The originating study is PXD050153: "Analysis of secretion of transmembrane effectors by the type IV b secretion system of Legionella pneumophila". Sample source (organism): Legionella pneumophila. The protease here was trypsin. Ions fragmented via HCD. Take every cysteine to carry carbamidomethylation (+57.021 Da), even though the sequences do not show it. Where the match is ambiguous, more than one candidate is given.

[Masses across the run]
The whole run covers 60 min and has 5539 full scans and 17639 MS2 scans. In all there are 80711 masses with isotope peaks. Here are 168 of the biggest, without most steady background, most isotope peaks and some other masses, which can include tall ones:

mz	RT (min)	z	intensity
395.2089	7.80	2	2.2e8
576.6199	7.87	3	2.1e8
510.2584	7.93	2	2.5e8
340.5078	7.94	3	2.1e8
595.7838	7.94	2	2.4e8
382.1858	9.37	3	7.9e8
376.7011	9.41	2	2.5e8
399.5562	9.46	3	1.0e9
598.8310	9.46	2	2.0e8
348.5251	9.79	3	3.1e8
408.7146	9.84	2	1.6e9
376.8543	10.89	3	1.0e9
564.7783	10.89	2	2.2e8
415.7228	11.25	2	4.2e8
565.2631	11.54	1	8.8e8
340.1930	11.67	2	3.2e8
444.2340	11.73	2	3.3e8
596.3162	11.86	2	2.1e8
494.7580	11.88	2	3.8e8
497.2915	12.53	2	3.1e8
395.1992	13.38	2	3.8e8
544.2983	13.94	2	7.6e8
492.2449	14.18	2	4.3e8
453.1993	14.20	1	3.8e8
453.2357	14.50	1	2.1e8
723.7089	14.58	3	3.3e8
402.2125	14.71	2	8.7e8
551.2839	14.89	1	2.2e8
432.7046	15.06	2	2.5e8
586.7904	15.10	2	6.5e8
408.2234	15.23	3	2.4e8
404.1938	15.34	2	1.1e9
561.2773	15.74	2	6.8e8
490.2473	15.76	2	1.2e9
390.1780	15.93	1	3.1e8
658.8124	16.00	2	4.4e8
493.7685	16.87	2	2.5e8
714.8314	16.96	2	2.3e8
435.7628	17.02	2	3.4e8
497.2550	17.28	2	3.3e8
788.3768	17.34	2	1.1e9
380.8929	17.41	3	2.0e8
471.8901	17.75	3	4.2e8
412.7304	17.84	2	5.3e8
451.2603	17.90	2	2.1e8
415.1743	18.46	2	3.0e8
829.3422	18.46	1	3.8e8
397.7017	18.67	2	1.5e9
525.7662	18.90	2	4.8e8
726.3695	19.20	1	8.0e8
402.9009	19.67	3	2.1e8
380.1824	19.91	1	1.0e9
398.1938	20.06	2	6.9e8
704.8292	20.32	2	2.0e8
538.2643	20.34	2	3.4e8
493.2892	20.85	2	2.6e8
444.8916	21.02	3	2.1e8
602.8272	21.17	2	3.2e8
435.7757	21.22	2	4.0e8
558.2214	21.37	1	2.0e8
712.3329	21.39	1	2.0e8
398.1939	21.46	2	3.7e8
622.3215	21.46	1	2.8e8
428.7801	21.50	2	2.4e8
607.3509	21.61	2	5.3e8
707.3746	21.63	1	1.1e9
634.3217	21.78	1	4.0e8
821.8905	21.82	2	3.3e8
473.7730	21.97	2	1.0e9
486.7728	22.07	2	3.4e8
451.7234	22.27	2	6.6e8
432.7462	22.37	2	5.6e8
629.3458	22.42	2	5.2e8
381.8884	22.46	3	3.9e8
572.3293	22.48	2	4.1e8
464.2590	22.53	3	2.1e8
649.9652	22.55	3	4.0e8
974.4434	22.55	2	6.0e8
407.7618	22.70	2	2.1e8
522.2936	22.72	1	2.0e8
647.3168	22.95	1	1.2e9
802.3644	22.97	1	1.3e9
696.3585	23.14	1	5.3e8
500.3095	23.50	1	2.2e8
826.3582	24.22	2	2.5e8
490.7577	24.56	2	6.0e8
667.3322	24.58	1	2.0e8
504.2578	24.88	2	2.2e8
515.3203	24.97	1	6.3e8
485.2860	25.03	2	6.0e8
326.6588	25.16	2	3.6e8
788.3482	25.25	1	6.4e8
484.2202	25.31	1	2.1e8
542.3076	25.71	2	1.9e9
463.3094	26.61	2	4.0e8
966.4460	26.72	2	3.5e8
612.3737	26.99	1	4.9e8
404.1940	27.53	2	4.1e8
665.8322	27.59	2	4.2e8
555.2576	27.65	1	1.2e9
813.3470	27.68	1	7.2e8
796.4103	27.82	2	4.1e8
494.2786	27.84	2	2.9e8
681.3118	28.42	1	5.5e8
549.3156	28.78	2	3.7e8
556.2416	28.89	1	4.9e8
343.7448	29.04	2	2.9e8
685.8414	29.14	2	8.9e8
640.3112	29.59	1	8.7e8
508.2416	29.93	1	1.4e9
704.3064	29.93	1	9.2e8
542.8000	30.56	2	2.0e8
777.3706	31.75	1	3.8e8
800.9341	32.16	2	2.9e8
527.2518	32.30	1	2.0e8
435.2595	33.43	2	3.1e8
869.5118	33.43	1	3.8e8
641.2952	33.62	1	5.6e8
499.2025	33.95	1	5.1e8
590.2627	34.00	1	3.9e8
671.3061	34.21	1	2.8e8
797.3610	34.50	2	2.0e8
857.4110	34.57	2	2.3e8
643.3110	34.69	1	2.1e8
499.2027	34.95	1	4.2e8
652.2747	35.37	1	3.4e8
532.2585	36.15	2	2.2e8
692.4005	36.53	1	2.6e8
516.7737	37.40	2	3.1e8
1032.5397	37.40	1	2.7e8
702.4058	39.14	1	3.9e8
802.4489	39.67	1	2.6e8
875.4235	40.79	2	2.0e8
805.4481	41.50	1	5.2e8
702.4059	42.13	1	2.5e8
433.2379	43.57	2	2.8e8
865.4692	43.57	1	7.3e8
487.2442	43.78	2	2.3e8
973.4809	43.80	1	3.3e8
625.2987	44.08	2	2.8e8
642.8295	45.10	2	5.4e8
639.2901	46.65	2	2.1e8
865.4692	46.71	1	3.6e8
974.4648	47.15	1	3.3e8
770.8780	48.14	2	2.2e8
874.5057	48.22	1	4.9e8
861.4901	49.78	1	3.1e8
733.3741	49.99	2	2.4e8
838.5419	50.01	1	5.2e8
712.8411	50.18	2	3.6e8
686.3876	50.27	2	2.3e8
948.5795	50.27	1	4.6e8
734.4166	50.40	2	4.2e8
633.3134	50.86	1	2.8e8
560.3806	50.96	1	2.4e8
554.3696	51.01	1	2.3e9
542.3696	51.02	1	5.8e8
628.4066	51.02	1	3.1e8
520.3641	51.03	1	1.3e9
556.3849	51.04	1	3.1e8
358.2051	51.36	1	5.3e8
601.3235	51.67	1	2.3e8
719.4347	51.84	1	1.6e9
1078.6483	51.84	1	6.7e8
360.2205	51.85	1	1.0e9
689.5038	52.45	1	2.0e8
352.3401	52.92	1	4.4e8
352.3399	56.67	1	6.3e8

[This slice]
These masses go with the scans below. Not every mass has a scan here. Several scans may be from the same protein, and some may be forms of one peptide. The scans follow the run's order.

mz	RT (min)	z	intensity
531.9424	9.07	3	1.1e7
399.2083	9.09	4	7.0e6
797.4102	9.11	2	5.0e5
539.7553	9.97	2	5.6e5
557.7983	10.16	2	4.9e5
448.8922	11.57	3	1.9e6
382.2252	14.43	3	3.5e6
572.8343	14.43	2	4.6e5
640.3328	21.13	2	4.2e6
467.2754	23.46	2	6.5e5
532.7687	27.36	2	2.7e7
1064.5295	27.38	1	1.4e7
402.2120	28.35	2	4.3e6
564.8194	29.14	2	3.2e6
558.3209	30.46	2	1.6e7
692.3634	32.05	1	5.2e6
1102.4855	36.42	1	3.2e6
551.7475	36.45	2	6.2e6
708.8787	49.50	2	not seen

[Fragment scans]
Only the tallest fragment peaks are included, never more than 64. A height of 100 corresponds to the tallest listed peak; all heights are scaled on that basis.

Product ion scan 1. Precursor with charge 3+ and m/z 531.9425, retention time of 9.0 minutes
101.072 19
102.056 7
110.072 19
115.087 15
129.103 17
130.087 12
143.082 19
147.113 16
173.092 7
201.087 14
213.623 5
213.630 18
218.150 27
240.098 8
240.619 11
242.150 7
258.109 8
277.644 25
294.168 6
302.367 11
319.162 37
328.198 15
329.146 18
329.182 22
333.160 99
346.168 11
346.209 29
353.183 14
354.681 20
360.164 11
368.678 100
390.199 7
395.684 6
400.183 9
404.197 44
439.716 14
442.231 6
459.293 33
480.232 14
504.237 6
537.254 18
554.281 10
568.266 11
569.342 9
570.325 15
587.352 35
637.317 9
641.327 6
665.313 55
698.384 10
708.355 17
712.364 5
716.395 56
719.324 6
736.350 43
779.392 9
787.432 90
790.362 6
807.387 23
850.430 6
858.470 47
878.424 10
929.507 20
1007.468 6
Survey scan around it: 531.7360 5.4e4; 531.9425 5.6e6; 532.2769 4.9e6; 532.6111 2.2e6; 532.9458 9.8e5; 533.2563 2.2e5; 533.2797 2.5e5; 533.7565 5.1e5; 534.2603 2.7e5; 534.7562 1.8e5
Candidate sequences:
#1 HRADGQAAAEQIQAK [confident]
Source protein: Protein HflC (hflC, A0A2S6FBK2)
Ions assigned: y1 (147.113) | y2 (218.150) | y3 (346.209) | y4 (459.293) | y5 (587.352) | y6 (716.395) | y7 (787.432) | y8 (858.470) | y9 (929.507) | b2 (294.168) | b4 (480.232) | b4^2 (240.619) | b5 (537.254) | b6 (665.313) | b6^2 (333.160) | b7 (736.350) | b7^2 (368.678) | b8 (807.387) | b8^2 (404.197) | b9 (878.424) | b9^2 (439.716) | b10 (1007.468) | b10^2 (504.237) | b11^2 (568.266) | y1-H2O (129.103) | y1-NH3 (130.087) | y3-H2O (328.198) | y3-NH3 (329.182) | y5-NH3 (570.325) | y6-H2O (698.384) | b7-NH3 (719.324) | b7-NH3^2 (360.164) | b8-NH3 (790.362) | b8-NH3^2 (395.684) | a6 (637.317) | a7 (708.355) | a8 (779.392) | a9 (850.430) | internal AA-CO (115.087) | internal AA (143.082) | internal AE-CO (173.092) | internal AE (201.087) | internal EQ-H2O (240.098) | internal QI (242.150) | internal EQ (258.109) | internal AEQ (329.146) | internal AAEQ (400.183) | internal AEQI (442.231) | immonium Q (101.072) | immonium E (102.056) | immonium H (110.072)

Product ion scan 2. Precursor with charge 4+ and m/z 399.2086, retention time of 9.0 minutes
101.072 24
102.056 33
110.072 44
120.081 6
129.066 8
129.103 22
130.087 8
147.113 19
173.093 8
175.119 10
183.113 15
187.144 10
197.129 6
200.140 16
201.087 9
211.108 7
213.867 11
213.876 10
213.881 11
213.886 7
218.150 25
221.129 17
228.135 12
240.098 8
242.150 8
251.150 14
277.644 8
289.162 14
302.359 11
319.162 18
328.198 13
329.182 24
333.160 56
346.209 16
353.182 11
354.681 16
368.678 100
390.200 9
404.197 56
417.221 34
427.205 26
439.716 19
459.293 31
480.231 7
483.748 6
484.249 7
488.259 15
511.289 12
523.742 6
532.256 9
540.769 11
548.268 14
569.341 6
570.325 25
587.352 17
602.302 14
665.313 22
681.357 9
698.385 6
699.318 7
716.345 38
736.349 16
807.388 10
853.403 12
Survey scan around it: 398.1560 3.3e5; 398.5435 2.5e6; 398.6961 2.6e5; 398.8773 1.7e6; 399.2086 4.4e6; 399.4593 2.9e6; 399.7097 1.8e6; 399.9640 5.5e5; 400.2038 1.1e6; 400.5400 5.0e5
The same neutral mass as scan 1, at another charge and at about the same time. Shared peaks include scan 1's b8, b8^2, b9^2, y1, y2, y3, y4 and y5.
Candidate sequences:
#1 HRADGQAAAEQIQAK [confident]
Source protein: Protein HflC (hflC, A0A2S6FBK2)
Ions assigned: y1 (147.113) | y2 (218.150) | y3 (346.209) | y4 (459.293) | y5 (587.352) | b4 (480.231) | b6 (665.313) | b6^2 (333.160) | b7 (736.349) | b7^2 (368.678) | b8 (807.388) | b8^2 (404.197) | b9^2 (439.716) | y1-H2O (129.103) | y1-NH3 (130.087) | y2-H2O (200.140) | y3-H2O (328.198) | y3-NH3 (329.182) | y5-NH3 (570.325) | y6-H2O (698.385) | internal AE-CO (173.093) | internal AE (201.087) | internal QI (242.150) | immonium Q (101.072) | immonium E (102.056) | immonium H (110.072)

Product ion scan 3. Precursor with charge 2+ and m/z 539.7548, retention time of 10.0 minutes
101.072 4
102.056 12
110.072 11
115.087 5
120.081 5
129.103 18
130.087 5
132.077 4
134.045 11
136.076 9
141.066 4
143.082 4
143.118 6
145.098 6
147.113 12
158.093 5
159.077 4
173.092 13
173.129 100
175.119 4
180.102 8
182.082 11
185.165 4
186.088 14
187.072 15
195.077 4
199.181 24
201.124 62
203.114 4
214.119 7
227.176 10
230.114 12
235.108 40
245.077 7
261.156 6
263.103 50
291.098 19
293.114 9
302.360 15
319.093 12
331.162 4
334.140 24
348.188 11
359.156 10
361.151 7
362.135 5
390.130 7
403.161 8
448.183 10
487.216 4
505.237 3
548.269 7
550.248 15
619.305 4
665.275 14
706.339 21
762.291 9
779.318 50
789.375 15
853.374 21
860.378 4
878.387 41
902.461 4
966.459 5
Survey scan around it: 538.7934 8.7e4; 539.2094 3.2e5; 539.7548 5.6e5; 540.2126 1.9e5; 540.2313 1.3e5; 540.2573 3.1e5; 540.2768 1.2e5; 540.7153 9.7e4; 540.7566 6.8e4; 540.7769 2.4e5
Candidate sequences:
#1 SLVNDSDSNK [confident]
Source protein: Type IV secretion protein IcmL (JBJ86_10460, A0AAN5T1P1)
Ions assigned: y1 (147.113) | y2 (261.156) | y3 (348.188) | y5 (550.248) | y6 (665.275) | y7 (779.318) | y8 (878.387) | b2 (201.124) | y1-H2O (129.103) | y1-NH3 (130.087) | y3-NH3 (331.162) | y7-NH3 (762.291) | y8-H2O (860.378) | a2 (173.129)

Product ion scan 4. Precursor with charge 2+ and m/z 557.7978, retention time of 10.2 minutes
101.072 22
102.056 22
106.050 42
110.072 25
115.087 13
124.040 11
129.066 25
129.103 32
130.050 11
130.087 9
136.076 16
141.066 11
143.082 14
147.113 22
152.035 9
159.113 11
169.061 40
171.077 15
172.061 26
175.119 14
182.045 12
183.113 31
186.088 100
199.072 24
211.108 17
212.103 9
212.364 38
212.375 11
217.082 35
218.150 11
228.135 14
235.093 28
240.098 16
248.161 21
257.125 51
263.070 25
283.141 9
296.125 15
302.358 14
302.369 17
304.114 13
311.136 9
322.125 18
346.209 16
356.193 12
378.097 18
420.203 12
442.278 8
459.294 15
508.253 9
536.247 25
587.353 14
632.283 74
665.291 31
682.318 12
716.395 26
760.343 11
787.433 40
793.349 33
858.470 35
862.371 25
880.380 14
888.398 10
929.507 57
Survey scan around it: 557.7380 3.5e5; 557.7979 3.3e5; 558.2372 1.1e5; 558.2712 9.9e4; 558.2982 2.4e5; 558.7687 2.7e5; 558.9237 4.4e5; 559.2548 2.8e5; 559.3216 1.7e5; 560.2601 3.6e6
Relative to scan 2, this peptide measures about 479.22 Da lighter. The peaks in common include scan 2's y1, y2, y3, y4 and y5. Shifted by that mass: that scan's b6 to 186.088 (b2 here), b7 to 257.125 (b3 here).
Candidate sequences:
#1 GQAAAEQIQAK [confident]
Source protein: Protein HflC (hflC, A0A2S6FBK2)
Ions assigned: y1 (147.113) | y2 (218.150) | y3 (346.209) | y4 (459.294) | y5 (587.353) | y6 (716.395) | y7 (787.433) | y8 (858.470) | y9 (929.507) | b2 (186.088) | b3 (257.125) | y1-H2O (129.103) | y1-NH3 (130.087) | b2-NH3 (169.061) | b3-NH3 (240.098) | b4-NH3 (311.136) | immonium Q (101.072) | immonium E (102.056)

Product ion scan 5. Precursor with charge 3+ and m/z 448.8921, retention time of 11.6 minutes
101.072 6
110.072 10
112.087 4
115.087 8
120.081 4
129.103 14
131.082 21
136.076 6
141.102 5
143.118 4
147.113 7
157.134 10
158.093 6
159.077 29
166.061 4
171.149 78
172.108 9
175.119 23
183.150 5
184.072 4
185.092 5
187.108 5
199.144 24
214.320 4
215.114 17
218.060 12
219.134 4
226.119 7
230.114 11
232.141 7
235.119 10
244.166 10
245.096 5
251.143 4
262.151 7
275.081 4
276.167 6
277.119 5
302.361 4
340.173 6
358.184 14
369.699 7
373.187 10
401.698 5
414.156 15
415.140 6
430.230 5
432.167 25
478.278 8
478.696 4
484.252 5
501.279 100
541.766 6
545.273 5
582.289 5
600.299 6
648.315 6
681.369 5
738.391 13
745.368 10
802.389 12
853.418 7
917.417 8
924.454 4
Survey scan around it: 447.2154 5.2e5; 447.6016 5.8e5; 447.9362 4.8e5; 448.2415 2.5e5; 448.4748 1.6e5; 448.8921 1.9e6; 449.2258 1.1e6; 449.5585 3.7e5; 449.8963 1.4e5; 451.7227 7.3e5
Candidate sequences: no peptide assigned

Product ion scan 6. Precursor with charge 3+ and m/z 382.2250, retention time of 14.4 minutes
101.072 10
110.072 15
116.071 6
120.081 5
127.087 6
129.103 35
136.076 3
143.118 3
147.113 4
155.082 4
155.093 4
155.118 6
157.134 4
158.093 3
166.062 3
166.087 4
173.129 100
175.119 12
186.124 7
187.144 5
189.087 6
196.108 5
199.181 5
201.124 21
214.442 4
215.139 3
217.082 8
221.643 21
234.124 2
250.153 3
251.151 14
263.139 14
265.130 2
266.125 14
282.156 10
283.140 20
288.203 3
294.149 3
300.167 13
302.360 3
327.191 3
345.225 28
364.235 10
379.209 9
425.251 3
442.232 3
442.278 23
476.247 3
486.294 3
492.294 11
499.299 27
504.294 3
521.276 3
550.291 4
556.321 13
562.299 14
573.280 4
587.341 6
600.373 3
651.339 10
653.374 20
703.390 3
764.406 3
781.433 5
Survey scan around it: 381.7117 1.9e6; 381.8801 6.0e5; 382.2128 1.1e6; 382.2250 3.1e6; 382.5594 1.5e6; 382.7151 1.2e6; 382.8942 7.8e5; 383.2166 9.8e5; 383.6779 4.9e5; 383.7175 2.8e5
Candidate sequences:
#1 LLHQPGGPGIR [fairly confident]
Source protein: Biotin carboxylase (accC, A0A2S6F5U7)
Ions assigned: y1 (175.119) | y2 (288.203) | y3 (345.225) | y4 (442.278) | y4^2 (221.643) | y5 (499.299) | y5^2 (250.153) | y6 (556.321) | y7 (653.374) | y7^2 (327.191) | y8 (781.433) | b3 (364.235) | b4 (492.294) | b7 (703.390) | y1-NH3 (158.093) | y4-NH3 (425.251) | y8-NH3 (764.406) | a2 (199.181) | internal QPG (283.140) | internal LHQ (379.209) | immonium Q (101.072) | immonium H (110.072)

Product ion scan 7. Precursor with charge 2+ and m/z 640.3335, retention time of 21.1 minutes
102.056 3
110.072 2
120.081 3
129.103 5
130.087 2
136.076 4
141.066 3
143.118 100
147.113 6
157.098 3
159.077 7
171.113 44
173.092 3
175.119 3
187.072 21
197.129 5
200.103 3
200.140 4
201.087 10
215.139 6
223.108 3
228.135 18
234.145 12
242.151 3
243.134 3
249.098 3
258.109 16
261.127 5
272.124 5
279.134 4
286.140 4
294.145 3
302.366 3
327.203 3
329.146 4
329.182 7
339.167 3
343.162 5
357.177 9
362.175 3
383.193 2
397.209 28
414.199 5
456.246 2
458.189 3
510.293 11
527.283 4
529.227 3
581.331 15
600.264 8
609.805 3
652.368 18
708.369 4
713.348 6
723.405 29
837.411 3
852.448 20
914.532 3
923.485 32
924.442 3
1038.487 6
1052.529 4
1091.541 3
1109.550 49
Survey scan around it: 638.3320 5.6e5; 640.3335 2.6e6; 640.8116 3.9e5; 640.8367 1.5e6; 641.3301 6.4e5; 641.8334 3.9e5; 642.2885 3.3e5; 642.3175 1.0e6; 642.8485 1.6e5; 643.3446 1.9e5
Candidate sequences:
#1 AVGEAEAAAIYSK [confident]
Source protein: Protein HflC (hflC, A0A2S6FBK2)
Ions assigned: y1 (147.113) | y2 (234.145) | y3 (397.209) | y4 (510.293) | y5 (581.331) | y6 (652.368) | y7 (723.405) | y8 (852.448) | y9 (923.485) | y10 (1052.529) | y11 (1109.550) | b2 (171.113) | b3 (228.135) | b4 (357.177) | y1-H2O (129.103) | y1-NH3 (130.087) | y11-H2O (1091.541) | b4-H2O (339.167) | a2 (143.118) | a3 (200.140) | a4 (329.182) | internal VG (157.098) | internal GE-CO (159.077) | internal EA-CO (173.092) | internal GE (187.072) | internal EA (201.087) | internal GEA (258.109) | internal AEA (272.124) | internal VGE (286.140) | internal AAAI (327.203) | internal AEAA (343.162) | immonium E (102.056) | immonium Y (136.076)

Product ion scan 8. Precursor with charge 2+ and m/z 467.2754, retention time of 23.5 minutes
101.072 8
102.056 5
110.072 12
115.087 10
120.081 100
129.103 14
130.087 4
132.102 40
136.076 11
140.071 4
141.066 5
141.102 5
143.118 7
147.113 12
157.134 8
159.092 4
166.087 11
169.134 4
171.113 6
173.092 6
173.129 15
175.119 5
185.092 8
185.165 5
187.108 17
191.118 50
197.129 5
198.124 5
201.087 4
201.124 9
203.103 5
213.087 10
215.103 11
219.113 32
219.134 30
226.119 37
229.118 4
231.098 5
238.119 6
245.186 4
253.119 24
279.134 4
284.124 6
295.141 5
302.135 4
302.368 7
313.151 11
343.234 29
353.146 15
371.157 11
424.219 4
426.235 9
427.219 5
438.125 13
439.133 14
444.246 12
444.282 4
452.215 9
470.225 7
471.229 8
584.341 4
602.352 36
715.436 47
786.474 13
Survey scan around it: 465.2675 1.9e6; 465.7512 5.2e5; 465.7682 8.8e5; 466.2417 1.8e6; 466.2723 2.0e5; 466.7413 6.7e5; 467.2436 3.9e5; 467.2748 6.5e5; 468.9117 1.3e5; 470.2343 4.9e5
Candidate sequences:
#1 FALGTTPVK [fairly confident]
Source protein: Uncharacterized protein (NCTC12000_01894, A0A378K560)
Ions assigned: y1 (147.113) | y3 (343.234) | y4 (444.282) | y6 (602.352) | y7 (715.436) | y8 (786.474) | b2 (219.113) | y1-H2O (129.103) | y1-NH3 (130.087) | y6-H2O (584.341) | a2 (191.118) | immonium F (120.081)

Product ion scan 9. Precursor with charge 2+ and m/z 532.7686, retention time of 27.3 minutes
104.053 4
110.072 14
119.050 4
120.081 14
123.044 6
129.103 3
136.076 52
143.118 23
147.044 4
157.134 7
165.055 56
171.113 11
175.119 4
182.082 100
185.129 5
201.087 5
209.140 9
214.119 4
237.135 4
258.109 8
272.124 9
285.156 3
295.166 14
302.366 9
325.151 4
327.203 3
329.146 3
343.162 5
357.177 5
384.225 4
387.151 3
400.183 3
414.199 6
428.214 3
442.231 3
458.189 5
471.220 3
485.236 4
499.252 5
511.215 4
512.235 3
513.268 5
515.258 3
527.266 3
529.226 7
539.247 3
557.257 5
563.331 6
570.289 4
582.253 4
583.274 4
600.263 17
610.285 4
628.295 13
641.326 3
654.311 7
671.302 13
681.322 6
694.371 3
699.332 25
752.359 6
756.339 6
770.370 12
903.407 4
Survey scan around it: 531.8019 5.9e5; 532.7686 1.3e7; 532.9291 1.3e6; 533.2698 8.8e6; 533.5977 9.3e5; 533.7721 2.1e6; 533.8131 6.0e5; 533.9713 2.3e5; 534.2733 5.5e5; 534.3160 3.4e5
Compared with scan 7, this peptide measures about 215.13 Da lighter. The peaks in common include that scan's b2 and b4. Shifted by that mass: that scan's y3 to 182.082 (y1 here), y4 to 295.166 (y2 here).
Candidate sequences:
#1 AVGEAEAAAIY [confident]
Source protein: Protein HflC (hflC, A0A2S6FBK2)
Ions assigned: y1 (182.082) | y2 (295.166) | b2 (171.113) | b4 (357.177) | b5 (428.214) | b6 (557.257) | b7 (628.295) | b8 (699.332) | b9 (770.370) | b6-H2O (539.247) | b7-H2O (610.285) | b8-H2O (681.322) | b9-H2O (752.359) | a2 (143.118) | internal AI-CO (157.134) | internal AI (185.129) | internal EA (201.087) | internal AAA (214.119) | internal GEA (258.109) | internal AEA (272.124) | internal AAAI (327.203) | internal AEAA (343.162) | internal GEAE (387.151) | immonium Y (136.076)

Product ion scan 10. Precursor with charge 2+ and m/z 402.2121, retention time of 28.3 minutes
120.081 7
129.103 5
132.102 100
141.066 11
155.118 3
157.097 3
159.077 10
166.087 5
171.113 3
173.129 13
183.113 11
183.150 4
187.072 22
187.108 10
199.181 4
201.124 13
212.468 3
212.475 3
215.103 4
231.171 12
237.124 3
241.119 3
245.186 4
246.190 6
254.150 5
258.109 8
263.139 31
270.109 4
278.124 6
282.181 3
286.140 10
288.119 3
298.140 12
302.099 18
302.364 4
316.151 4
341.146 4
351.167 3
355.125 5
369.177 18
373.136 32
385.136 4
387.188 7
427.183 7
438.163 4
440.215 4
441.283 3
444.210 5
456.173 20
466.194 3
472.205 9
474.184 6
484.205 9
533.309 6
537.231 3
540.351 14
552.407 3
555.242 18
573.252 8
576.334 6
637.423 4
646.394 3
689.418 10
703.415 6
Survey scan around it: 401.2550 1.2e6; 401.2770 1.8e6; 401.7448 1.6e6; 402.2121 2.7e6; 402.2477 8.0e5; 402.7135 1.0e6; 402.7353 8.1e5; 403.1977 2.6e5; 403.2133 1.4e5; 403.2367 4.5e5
Candidate sequences:
#1 ADADVTVL [confident]
Source protein: Protein HflC (hflC, A0A2S6FBK2)
Ions assigned: y1 (132.102) | y2 (231.171) | b2 (187.072) | b3 (258.109) | b4 (373.136) | b5 (472.205) | b6 (573.252) | b4-H2O (355.125) | b6-H2O (555.242) | a2 (159.077) | a5 (444.210) | internal ADV (286.140) | internal DVT-H2O (298.140) | internal DAD (302.099) | internal DVT (316.151) | internal ADVT (387.188)

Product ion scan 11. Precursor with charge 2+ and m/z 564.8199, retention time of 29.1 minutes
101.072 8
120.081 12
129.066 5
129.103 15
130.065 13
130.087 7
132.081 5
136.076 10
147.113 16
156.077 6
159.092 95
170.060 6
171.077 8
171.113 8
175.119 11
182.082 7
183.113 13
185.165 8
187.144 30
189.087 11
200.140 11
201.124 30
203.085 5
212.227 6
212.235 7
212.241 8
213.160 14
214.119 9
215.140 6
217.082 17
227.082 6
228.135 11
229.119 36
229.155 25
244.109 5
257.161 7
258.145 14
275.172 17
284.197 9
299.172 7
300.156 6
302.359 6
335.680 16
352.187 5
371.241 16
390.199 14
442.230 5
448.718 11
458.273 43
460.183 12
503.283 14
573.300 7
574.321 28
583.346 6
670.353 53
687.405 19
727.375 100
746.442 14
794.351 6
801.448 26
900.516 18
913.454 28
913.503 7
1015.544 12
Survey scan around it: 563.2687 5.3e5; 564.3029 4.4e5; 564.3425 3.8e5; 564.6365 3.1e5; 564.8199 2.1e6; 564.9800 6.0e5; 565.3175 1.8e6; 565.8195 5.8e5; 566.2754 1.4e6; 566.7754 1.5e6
Candidate sequences:
#1 LDVNLALDQK [confident]
Source protein: Type IV secretion protein IcmL (JBJ86_10460, A0AAN5T1P1)
Ions assigned: y1 (147.113) | y2 (275.172) | y3 (390.199) | y4 (503.283) | y5 (574.321) | y6 (687.405) | y7 (801.448) | y8 (900.516) | y9 (1015.544) | b2 (229.119) | b4 (442.230) | y1-H2O (129.103) | y1-NH3 (130.087) | y2-H2O (257.161) | y2-NH3 (258.145) | a2 (201.124) | internal NLA (299.172) | internal ALD (300.156) | immonium Q (101.072)

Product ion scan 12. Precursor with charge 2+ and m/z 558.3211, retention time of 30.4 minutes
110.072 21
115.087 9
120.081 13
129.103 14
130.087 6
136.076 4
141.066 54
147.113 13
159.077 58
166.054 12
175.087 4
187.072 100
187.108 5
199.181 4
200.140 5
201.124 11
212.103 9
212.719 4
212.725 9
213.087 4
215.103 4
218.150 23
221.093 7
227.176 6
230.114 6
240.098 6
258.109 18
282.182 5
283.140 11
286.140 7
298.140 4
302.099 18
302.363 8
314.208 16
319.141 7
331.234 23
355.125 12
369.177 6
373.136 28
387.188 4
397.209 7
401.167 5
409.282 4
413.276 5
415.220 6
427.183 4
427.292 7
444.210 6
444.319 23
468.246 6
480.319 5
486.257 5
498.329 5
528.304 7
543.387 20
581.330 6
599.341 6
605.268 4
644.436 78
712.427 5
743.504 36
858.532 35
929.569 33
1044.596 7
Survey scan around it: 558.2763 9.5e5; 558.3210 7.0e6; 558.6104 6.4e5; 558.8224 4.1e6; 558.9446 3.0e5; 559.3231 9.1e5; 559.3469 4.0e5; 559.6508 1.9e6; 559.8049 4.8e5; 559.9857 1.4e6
Compared with scan 10, the neutral mass is about 312.22 Da heavier. Shared peaks include that scan's b2, b3 and b4. Shifted by that mass: scan 10's y1 to 444.319 (y4 here), y2 to 543.387 (y5 here).
Candidate sequences:
#1 ADADVTVLLAK [confident]
Source protein: Protein HflC (hflC, A0A2S6FBK2)
Ions assigned: y1 (147.113) | y2 (218.150) | y3 (331.234) | y4 (444.319) | y5 (543.387) | y6 (644.436) | y7 (743.504) | y8 (858.532) | y9 (929.569) | y10 (1044.596) | b2 (187.072) | b3 (258.109) | b4 (373.136) | y1-H2O (129.103) | y1-NH3 (130.087) | y2-H2O (200.140) | y2-NH3 (201.124) | y3-NH3 (314.208) | y4-NH3 (427.292) | b3-H2O (240.098) | b4-H2O (355.125) | a2 (159.077) | a3 (230.114) | internal DV-CO (187.108) | internal LL-CO (199.181) | internal DV (215.103) | internal LL (227.176) | internal ADV (286.140) | internal DAD (302.099) | internal ADVT (387.188) | internal DADV (401.167) | internal VTVL (413.276) | internal DVTV (415.220)

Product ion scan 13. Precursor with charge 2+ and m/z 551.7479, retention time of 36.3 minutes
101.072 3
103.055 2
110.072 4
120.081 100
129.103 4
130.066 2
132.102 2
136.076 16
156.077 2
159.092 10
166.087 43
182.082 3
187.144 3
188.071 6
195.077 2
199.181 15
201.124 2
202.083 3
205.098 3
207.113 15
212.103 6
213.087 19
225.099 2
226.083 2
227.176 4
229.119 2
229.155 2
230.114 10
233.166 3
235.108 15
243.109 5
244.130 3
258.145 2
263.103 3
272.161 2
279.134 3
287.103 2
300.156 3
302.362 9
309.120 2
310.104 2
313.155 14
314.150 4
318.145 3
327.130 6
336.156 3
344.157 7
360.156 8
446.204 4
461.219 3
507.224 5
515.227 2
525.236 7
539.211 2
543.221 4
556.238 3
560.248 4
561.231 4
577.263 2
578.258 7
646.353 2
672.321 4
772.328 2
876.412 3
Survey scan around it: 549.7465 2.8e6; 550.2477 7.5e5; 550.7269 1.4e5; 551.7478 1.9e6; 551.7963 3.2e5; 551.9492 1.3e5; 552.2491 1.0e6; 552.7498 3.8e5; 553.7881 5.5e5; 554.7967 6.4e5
Candidate sequences:
#1 AYTQNPDFF [confident]
Source protein: Protein HflC (hflC, A0A2S6FBK2)
Ions assigned: y1 (166.087) | y2 (313.155) | y4 (525.236) | b2 (235.108) | b3 (336.156) | b5 (578.258) | y4-H2O (507.224) | b3-H2O (318.145) | b4-H2O (446.204) | b5-H2O (560.248) | b5-NH3 (561.231) | b7-H2O (772.328) | a2 (207.113) | internal NP (212.103) | internal PD (213.087) | internal TQ (230.114) | internal QN (243.109) | internal DF (263.103) | internal NPD (327.130) | internal TQN (344.157) | internal PDF (360.156) | immonium Q (101.072) | immonium F (120.081) | immonium Y (136.076)

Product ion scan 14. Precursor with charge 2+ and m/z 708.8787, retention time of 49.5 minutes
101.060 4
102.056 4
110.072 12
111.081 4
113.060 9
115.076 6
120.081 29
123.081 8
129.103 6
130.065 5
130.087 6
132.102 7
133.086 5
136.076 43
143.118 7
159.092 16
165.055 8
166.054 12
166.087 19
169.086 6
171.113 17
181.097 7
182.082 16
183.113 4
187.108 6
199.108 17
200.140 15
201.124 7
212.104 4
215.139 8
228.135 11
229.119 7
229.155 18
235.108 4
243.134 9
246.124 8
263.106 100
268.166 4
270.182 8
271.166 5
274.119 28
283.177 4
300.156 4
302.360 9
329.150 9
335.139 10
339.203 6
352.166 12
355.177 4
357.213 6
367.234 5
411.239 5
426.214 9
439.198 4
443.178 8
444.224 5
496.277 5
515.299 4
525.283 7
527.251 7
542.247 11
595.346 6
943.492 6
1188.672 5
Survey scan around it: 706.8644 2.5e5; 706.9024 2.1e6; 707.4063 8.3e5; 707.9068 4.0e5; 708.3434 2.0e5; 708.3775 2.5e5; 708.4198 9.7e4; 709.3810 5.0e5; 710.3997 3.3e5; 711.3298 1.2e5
Candidate sequences: no confident match

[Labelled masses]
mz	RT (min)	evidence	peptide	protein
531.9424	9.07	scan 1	HRADGQAAAEQIQAK	hflC
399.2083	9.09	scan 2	HRADGQAAAEQIQAK	hflC
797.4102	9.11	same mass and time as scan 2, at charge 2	HRADGQAAAEQIQAK	hflC
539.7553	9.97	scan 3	SLVNDSDSNK	Type IV secretion protein IcmL (A0AAN5T1P1)
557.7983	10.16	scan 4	GQAAAEQIQAK	hflC
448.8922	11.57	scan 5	unassigned	-
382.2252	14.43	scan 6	LLHQPGGPGIR	accC
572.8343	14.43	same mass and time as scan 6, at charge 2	LLHQPGGPGIR	accC
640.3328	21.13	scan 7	AVGEAEAAAIYSK	hflC
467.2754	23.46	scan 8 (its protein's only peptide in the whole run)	FALGTTPVK	Uncharacterized protein (A0A378K560) (rests on one peptide)
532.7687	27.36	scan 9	AVGEAEAAAIY	hflC
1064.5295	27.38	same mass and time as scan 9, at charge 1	AVGEAEAAAIY	hflC
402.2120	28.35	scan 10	ADADVTVL	hflC
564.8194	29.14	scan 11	LDVNLALDQK	Type IV secretion protein IcmL (A0AAN5T1P1)
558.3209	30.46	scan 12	ADADVTVLLAK	hflC
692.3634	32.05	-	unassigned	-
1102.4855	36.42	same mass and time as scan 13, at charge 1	AYTQNPDFF	hflC
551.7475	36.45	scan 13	AYTQNPDFF	hflC
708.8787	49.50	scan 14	unassigned	-

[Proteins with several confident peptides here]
- Scans 1, 2, 4, 7, 9, 10, 12 and 13: 7 peptides of Protein HflC (hflC, A0A2S6FBK2). These scans cover residues 204-229 and 239-260 of its 306 residues.
- Scans 3 and 11: 2 peptides of Type IV secretion protein IcmL (JBJ86_10460, A0AAN5T1P1). These scans cover residues 290-299 and 408-417 of its 620 residues.